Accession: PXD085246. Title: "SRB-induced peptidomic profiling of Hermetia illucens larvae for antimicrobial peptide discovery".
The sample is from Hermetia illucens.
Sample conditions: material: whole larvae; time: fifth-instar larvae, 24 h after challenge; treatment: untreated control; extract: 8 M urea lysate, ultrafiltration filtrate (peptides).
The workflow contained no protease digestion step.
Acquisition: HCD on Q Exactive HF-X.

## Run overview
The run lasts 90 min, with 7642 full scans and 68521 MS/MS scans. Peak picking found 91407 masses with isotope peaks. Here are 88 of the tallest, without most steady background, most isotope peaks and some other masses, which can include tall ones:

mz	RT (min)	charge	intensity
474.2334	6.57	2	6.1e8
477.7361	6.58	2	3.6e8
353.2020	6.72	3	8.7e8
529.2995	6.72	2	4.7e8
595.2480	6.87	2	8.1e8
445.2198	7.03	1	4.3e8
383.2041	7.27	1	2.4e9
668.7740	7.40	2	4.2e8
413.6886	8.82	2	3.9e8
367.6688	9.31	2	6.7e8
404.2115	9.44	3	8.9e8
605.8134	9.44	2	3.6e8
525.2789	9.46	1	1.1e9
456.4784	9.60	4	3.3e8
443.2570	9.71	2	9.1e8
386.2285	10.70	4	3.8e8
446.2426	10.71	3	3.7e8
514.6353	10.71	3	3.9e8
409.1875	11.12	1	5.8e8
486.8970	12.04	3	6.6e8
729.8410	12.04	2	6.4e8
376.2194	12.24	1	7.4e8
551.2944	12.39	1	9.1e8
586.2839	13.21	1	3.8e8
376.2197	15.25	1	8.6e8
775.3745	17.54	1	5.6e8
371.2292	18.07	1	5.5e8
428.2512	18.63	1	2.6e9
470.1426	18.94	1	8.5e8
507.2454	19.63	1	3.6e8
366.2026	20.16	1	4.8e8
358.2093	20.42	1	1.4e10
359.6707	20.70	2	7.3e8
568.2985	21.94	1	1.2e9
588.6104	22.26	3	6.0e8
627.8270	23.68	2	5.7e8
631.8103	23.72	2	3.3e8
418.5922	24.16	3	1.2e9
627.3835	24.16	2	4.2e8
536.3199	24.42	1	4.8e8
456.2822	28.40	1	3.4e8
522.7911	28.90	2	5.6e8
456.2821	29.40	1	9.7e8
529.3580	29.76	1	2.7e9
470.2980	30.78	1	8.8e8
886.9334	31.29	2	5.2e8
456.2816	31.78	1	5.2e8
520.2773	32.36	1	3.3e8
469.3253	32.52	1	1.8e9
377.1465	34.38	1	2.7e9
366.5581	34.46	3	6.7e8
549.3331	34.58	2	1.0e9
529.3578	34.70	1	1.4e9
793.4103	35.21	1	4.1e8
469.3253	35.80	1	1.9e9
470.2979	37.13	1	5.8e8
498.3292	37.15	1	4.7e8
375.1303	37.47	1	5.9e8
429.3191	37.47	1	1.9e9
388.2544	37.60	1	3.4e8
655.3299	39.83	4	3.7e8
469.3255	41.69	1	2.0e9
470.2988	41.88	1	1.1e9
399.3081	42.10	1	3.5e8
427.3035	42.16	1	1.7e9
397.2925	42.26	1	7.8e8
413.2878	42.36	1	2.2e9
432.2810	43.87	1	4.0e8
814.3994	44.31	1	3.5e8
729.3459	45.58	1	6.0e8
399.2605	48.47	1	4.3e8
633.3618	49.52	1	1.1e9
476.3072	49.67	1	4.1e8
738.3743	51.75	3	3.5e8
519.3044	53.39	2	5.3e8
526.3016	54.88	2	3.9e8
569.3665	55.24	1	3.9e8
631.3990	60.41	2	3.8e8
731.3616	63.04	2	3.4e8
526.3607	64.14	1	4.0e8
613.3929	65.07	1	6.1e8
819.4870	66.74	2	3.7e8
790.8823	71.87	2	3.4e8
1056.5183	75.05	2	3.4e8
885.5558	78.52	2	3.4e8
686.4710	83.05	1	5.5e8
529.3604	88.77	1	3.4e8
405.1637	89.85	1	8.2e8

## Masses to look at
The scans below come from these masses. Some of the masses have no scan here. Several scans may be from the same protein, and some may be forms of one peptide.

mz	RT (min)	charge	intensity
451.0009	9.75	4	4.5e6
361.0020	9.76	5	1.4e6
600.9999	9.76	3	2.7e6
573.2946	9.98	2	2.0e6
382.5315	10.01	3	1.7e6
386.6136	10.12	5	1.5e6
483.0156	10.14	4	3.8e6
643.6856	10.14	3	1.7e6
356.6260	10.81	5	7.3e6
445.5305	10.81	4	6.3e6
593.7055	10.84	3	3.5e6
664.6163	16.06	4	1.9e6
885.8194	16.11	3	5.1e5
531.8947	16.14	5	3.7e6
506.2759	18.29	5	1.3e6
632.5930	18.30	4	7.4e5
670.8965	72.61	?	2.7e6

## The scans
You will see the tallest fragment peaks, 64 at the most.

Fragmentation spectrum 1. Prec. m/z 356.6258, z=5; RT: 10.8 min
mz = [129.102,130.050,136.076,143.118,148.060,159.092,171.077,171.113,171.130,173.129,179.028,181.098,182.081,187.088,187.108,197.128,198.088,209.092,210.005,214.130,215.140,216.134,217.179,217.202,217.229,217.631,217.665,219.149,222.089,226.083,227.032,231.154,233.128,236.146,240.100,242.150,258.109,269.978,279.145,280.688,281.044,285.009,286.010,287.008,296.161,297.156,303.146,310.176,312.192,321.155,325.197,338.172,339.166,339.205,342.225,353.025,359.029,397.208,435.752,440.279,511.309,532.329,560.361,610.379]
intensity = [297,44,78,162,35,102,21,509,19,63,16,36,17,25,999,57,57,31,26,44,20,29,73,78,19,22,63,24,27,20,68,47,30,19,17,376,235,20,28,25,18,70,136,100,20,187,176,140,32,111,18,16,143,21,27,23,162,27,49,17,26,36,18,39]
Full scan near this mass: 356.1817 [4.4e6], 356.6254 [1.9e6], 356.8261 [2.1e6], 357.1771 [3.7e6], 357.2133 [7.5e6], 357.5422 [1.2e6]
Fragment annotation: 182.081 is y1, 310.176 is y2, 397.208 is y3, 532.329 is y9 2+, 214.130 is b2, 342.225 is b3, 325.197 is b3-NH3, 236.146 is b4-H2O 2+, 353.025 is p-H2O 5+, 136.076 is immonium Y
Proposed peptide: RGKFVKPTLKKVSKY (good, 90%)

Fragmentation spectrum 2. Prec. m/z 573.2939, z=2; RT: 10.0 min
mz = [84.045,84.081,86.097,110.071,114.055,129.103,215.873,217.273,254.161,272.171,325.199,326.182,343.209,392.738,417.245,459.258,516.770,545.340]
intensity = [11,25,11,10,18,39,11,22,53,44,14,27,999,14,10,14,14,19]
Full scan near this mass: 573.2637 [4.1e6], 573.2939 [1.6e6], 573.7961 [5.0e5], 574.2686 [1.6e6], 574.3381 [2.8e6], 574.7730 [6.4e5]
Fragment annotation: 417.245 is y3, 545.340 is y4, 459.258 is y7 2+, 516.770 is y8 2+, 114.055 is b1, 392.738 is y6-H2O 2+, 84.045 is immonium E-H2O, 84.081 is immonium K-NH3, 86.097 is immonium L/I
Proposed peptide: (ac)-ADDEKKRLE (good, 90%)

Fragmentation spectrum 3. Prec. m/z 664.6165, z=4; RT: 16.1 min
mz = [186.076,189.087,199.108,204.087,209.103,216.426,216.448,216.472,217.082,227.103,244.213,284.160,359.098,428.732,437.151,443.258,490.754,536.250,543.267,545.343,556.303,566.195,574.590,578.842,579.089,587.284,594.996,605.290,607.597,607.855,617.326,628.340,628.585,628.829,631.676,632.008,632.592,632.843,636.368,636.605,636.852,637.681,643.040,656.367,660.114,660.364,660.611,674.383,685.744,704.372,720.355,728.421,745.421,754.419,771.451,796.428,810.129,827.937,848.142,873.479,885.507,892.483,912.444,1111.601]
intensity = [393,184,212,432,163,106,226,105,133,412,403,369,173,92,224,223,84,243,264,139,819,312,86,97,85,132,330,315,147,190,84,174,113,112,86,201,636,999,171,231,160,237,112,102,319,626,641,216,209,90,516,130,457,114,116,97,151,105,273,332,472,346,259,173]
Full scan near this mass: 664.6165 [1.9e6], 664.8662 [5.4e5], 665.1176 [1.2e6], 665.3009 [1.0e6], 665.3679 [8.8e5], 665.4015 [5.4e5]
Fragment annotation: 545.343 is y4, 674.383 is y5, 745.421 is y6, 873.479 is y7, 643.040 is y16 3+, 685.744 is y17 3+, 771.451 is y19 3+, 578.842 is y19 4+, 607.597 is y20 4+, 848.142 is y21 3+, 827.937 is b14 2+, 594.996 is b15 3+, 637.681 is b16 3+, 704.372 is b18 3+, 656.367 is y5-H2O, 428.732 is y7-NH3 2+, 660.114 is p-H2O 4+, 660.364 is p-NH3 4+, 579.089 is y19 4+ isotope, 660.611 is p-NH3 4+ isotope
Proposed peptide: (ac)-ADDEKKRLEEAKKAKQAEIERK (good, 90%)

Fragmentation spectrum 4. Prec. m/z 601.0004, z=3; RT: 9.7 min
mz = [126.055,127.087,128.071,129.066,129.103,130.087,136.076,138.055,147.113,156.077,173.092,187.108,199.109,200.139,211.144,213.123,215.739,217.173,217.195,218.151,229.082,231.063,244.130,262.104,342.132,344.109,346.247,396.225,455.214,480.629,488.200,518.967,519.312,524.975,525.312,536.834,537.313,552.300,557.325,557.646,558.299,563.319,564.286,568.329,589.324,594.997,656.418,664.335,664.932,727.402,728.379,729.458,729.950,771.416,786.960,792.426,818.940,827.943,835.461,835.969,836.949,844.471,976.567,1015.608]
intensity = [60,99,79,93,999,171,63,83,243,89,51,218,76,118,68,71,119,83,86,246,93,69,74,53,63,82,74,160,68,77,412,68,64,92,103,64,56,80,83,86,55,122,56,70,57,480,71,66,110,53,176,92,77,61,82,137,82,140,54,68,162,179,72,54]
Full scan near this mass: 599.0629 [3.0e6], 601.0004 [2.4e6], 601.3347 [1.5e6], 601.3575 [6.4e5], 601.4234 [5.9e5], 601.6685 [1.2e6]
Fragment annotation: 147.113 is y1, 218.151 is y2, 346.247 is y3, 536.834 is y9 2+, 664.932 is y11 2+, 729.458 is y12 2+, 786.960 is y13 2+, 524.975 is y13 3+, 844.471 is y14 2+, 563.319 is y14 3+, 229.082 is b2, 344.109 is b3, 564.286 is b9 2+, 664.335 is b11 2+, 728.379 is b12 2+, 792.426 is b13 2+, 827.943 is b14 2+, 129.103 is y1-H2O, 130.087 is y1-NH3, 200.139 is y2-H2O, 656.418 is y6-H2O, 835.461 is y14-H2O 2+, 835.969 is y14-NH3 2+, 818.940 is b14-H2O 2+, 594.997 is p-H2O 3+, 488.200 is internal DDEK, 525.312 is y13 3+ isotope
Proposed peptide: (ac)-ADDEKKRLEEAKKAK (firm, 99%)

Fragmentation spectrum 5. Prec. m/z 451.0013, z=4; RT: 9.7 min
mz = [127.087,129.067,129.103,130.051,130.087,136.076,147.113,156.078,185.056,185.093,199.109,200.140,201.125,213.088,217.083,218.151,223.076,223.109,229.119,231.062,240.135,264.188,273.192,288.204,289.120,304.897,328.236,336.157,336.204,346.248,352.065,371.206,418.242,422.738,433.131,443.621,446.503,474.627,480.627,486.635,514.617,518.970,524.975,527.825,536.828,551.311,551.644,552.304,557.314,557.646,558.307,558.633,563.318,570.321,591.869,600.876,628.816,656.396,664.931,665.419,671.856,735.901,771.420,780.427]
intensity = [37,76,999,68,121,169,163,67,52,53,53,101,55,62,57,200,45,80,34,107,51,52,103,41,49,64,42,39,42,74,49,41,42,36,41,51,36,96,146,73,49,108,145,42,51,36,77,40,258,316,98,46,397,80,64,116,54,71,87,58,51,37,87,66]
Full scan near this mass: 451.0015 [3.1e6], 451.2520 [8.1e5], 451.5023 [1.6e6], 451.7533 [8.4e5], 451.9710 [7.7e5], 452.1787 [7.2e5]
Same neutral mass as scan 4, at another charge and at about the same time. The peaks in common include that scan's y1, y2, y3, y9 2+, y11 2+, y13 3+ and y14 3+.
Fragment annotation: 147.113 is y1, 218.151 is y2, 346.248 is y3, 273.192 is y5 2+, 536.828 is y9 2+, 600.876 is y10 2+, 664.931 is y11 2+, 443.621 is y11 3+, 486.635 is y12 3+, 524.975 is y13 3+, 563.318 is y14 3+, 422.738 is y14 4+, 628.816 is b10 2+, 552.304 is b14 3+, 129.103 is y1-H2O, 130.087 is y1-NH3, 200.140 is y2-H2O, 201.125 is y2-NH3, 328.236 is y3-H2O, 527.825 is y9-H2O 2+, 591.869 is y10-H2O 2+, 446.503 is p-H2O 4+
Proposed peptide: (ac)-ADDEKKRLEEAKKAK (firm, 99%)

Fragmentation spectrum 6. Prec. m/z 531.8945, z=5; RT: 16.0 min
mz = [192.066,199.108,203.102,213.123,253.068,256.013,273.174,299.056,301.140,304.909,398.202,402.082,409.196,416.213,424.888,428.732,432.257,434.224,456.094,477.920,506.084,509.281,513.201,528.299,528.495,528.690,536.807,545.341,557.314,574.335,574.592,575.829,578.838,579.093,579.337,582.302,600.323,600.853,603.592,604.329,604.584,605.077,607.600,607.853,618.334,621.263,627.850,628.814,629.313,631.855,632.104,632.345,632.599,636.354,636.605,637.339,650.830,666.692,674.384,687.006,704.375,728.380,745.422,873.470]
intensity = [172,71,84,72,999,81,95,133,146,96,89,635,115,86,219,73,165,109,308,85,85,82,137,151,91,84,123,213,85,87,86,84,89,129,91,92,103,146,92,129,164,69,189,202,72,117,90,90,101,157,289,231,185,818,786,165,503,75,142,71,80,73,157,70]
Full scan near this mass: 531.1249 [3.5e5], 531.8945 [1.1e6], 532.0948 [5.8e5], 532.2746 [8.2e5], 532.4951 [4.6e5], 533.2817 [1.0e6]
Same neutral mass as scan 3, in a different charge state and at about the same time. Recurring here: that scan's b18 3+, y4, y5 and y6.
Fragment annotation: 432.257 is y3, 545.341 is y4, 273.174 is y4 2+, 674.384 is y5, 745.422 is y6, 536.807 is y9 2+, 600.853 is y10 2+, 509.281 is y21 5+, 628.814 is b10 2+, 728.380 is b12 2+, 704.375 is b18 3+, 428.732 is y7-NH3 2+, 434.224 is b7-H2O 2+, 629.313 is b10 2+ isotope
Proposed peptide: (ac)-ADDEKKRLEEAKKAKQAEIERK (good, 90%)

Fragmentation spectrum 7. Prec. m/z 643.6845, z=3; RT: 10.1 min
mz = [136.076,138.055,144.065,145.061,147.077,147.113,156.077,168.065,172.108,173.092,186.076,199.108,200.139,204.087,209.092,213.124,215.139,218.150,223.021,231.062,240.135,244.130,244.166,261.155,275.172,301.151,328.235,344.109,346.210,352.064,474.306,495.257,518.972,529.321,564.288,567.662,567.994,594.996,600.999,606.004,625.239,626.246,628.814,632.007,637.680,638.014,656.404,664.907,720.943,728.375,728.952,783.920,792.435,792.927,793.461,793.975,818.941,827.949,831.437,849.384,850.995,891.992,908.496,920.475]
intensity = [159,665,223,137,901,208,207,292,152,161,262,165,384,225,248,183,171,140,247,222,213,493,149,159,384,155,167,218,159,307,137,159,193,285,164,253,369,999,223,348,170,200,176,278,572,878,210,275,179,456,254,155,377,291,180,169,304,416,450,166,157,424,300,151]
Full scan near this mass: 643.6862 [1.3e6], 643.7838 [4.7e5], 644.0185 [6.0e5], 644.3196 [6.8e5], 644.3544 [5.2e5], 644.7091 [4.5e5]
Compared with scan 4, the neutral mass is about 128.05 Da heavier. Recurring here: scan 4's b3, b9 2+, b12 2+, b13 2+ and b14 2+. Moved by the same mass, divided by the ion's charge: scan 4's y1 to 275.172 (y2 here), y2 to 346.210 (y3 here), y3 to 474.306 (y4 here), y11 2+ to 728.952 (y12 2+ here), y13 2+ to 850.995 (y14 2+ here).
Fragment annotation: 147.077 is y1, 275.172 is y2, 346.210 is y3, 474.306 is y4, 664.907 is y11 2+, 728.952 is y12 2+, 793.461 is y13 2+, 529.321 is y13 3+, 850.995 is y14 2+, 567.662 is y14 3+, 908.496 is y15 2+, 606.004 is y15 3+, 344.109 is b3, 564.288 is b9 2+, 628.814 is b10 2+, 728.375 is b12 2+, 792.435 is b13 2+, 827.949 is b14 2+, 891.992 is b15 2+, 656.404 is y6-NH3, 783.920 is b13-NH3 2+, 818.941 is b14-H2O 2+, 637.680 is p-H2O 3+, 638.014 is p-NH3 3+, 328.235 is internal AKK, 567.994 is y14 3+ isotope
Proposed peptide: (ac)-ADDEKKRLEEAKKAKQ (firm, 99%)

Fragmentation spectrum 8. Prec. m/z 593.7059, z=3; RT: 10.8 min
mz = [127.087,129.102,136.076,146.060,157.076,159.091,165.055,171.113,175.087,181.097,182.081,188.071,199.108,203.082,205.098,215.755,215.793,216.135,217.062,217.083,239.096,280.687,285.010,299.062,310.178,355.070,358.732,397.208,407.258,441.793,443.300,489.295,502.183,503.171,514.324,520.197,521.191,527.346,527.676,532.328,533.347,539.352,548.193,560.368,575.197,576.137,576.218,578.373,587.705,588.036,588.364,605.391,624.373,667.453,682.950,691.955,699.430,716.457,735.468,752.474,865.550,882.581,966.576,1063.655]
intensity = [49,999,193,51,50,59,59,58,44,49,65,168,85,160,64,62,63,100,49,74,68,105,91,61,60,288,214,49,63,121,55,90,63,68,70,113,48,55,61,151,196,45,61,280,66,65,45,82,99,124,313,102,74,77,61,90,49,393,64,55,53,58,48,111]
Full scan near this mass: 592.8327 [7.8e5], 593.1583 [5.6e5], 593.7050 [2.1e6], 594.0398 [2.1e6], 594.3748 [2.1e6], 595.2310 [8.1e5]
Same neutral mass as scan 1, at another charge and at about the same time. Recurring here: that scan's y1, y2, y3 and y9 2+.
Fragment annotation: 182.081 is y1, 310.178 is y2, 397.208 is y3, 199.108 is y3 2+, 624.373 is y5, 752.474 is y6, 865.550 is y7, 1063.655 is y9, 532.328 is y9 2+, 489.295 is b4, 588.364 is b5, 716.457 is b6, 358.732 is b6 2+, 407.258 is b7 2+, 514.324 is b9 2+, 578.373 is b10 2+, 691.955 is b12 2+, 735.468 is b13 2+, 699.430 is b6-NH3, 682.950 is b12-H2O 2+, 560.368 is a5, 587.705 is p-H2O 3+, 588.036 is p-NH3 3+, 443.300 is internal KKVS, 667.453 is internal PTLKKV, 136.076 is immonium Y
Proposed peptide: RGKFVKPTLKKVSKY (firm, 99%)

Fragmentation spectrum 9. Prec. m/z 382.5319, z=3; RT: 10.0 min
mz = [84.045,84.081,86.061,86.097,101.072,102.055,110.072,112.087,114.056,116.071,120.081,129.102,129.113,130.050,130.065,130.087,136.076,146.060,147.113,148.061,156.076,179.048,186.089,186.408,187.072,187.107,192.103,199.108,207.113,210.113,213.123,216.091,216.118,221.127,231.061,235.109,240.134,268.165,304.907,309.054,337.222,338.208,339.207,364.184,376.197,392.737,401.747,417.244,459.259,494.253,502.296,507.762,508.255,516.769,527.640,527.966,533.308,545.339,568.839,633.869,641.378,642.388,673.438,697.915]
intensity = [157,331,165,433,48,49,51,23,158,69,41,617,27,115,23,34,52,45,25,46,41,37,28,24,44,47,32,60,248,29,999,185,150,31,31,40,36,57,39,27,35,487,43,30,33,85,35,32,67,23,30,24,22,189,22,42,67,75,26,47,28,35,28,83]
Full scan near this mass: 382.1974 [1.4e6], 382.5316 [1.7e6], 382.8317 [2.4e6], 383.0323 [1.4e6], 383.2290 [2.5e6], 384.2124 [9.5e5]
Same neutral mass as scan 2, in a different charge state and at about the same time. The peaks in common include that scan's b1, y3, y4, y7 2+ and y8 2+.
Fragment annotation: 148.061 is y1, 417.244 is y3, 545.339 is y4, 673.438 is y5, 337.222 is y5 2+, 401.747 is y6 2+, 268.165 is y6 3+, 459.259 is y7 2+, 516.769 is y8 2+, 114.056 is b1, 130.050 is y1-H2O, 392.737 is y6-H2O 2+, 507.762 is y8-H2O 2+, 508.255 is y8-NH3 2+, 86.061 is a1, 84.045 is immonium E-H2O, 84.081 is immonium K-NH3, 86.097 is immonium L/I, 102.055 is immonium E, 112.087 is immonium R-NH3, 129.113 is immonium R
Proposed peptide: (ac)-ADDEKKRLE (firm, 99%)

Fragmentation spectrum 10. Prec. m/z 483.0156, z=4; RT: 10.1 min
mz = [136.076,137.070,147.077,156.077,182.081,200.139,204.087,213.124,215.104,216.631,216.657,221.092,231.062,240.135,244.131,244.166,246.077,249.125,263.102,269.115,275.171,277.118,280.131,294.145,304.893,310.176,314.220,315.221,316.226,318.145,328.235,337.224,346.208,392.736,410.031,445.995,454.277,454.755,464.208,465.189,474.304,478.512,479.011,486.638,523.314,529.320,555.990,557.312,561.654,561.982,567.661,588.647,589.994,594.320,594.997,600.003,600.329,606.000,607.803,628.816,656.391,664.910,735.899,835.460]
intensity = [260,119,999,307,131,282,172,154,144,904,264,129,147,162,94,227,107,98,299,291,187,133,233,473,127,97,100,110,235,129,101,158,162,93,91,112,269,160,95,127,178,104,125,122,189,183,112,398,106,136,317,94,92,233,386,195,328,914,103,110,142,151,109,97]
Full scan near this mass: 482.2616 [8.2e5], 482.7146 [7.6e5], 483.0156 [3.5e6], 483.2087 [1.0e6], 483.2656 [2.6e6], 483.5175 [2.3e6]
Same neutral mass as scan 7, in a different charge state and at about the same time. Recurring here: that scan's y1, y2, y3, y4, y11 2+, y13 3+, y14 3+ and y15 3+.
Fragment annotation: 147.077 is y1, 275.171 is y2, 346.208 is y3, 474.304 is y4, 337.224 is y6 2+, 664.910 is y11 2+, 529.320 is y13 3+, 567.661 is y14 3+, 606.000 is y15 3+, 454.755 is y15 4+, 628.816 is b10 2+, 594.997 is b15 3+, 392.736 is y7-H2O 2+, 656.391 is y11-NH3 2+, 478.512 is p-H2O 4+, 328.235 is internal AKK
Proposed peptide: (ac)-ADDEKKRLEEAKKAKQ (firm, 99%)

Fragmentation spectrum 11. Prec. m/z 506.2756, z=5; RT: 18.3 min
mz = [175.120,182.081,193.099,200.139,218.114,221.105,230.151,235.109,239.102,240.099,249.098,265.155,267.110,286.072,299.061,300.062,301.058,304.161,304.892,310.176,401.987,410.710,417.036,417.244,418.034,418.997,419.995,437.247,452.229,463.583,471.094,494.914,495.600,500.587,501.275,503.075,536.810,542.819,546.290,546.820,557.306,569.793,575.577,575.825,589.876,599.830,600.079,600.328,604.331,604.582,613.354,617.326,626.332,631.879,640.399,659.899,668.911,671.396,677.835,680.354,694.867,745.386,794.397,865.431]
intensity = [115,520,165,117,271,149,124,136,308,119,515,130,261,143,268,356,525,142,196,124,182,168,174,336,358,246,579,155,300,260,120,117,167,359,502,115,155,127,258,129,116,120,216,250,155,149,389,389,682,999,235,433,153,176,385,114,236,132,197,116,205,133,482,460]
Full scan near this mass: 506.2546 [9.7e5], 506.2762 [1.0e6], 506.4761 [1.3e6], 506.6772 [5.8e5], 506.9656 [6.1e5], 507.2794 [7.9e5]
Relative to scan 6, the neutral mass is about 128.09 Da lighter. Shifted by that mass, divided by the ion's charge: scan 6's y3 to 304.161 (y2 here), y4 to 417.244 (y3 here), y5 to 546.290 (y4 here), y6 to 617.326 (y5 here), y10 2+ to 536.810 (y9 2+ here).
Fragment annotation: 175.120 is y1, 304.161 is y2, 417.244 is y3, 546.290 is y4, 617.326 is y5, 745.386 is y6, 437.247 is y7 2+, 536.810 is y9 2+
Proposed peptide: (ac)-ADDEKKRLEEAKKAKQAEIER (good, 90%)

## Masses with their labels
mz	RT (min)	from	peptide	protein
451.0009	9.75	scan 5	(ac)-ADDEKKRLEEAKKAK	Troponin I (A0A7R8V3H8)
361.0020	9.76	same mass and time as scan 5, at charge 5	(ac)-ADDEKKRLEEAKKAK	Troponin I (A0A7R8V3H8)
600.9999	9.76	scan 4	(ac)-ADDEKKRLEEAKKAK	Troponin I (A0A7R8V3H8)
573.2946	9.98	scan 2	(ac)-ADDEKKRLE	Troponin I (A0A7R8V3H8)
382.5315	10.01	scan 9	(ac)-ADDEKKRLE	Troponin I (A0A7R8V3H8)
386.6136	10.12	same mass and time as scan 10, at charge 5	(ac)-ADDEKKRLEEAKKAKQ	Troponin I (A0A7R8V3H8)
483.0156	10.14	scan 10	(ac)-ADDEKKRLEEAKKAKQ	Troponin I (A0A7R8V3H8)
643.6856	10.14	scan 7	(ac)-ADDEKKRLEEAKKAKQ	Troponin I (A0A7R8V3H8)
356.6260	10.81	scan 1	RGKFVKPTLKKVSKY	Troponin I (A0A7R8V3H8)
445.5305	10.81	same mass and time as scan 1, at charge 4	RGKFVKPTLKKVSKY	Troponin I (A0A7R8V3H8)
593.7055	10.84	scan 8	RGKFVKPTLKKVSKY	Troponin I (A0A7R8V3H8)
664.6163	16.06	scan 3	(ac)-ADDEKKRLEEAKKAKQAEIERK	Troponin I (A0A7R8V3H8)
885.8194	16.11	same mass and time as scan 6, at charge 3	(ac)-ADDEKKRLEEAKKAKQAEIERK	Troponin I (A0A7R8V3H8)
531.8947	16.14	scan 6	(ac)-ADDEKKRLEEAKKAKQAEIERK	Troponin I (A0A7R8V3H8)
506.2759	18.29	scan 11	(ac)-ADDEKKRLEEAKKAKQAEIER	Troponin I (A0A7R8V3H8)
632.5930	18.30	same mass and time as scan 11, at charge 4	(ac)-ADDEKKRLEEAKKAKQAEIER	Troponin I (A0A7R8V3H8)
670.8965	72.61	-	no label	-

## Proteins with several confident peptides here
- Scans 1, 2, 3, 4, 5, 6, 7, 8, 9, 10 and 11: 6 peptides of Troponin I (HERILL_LOCUS13438, A0A7R8V3H8). These scans cover residues 2-23 and 141-155 of its 286 residues.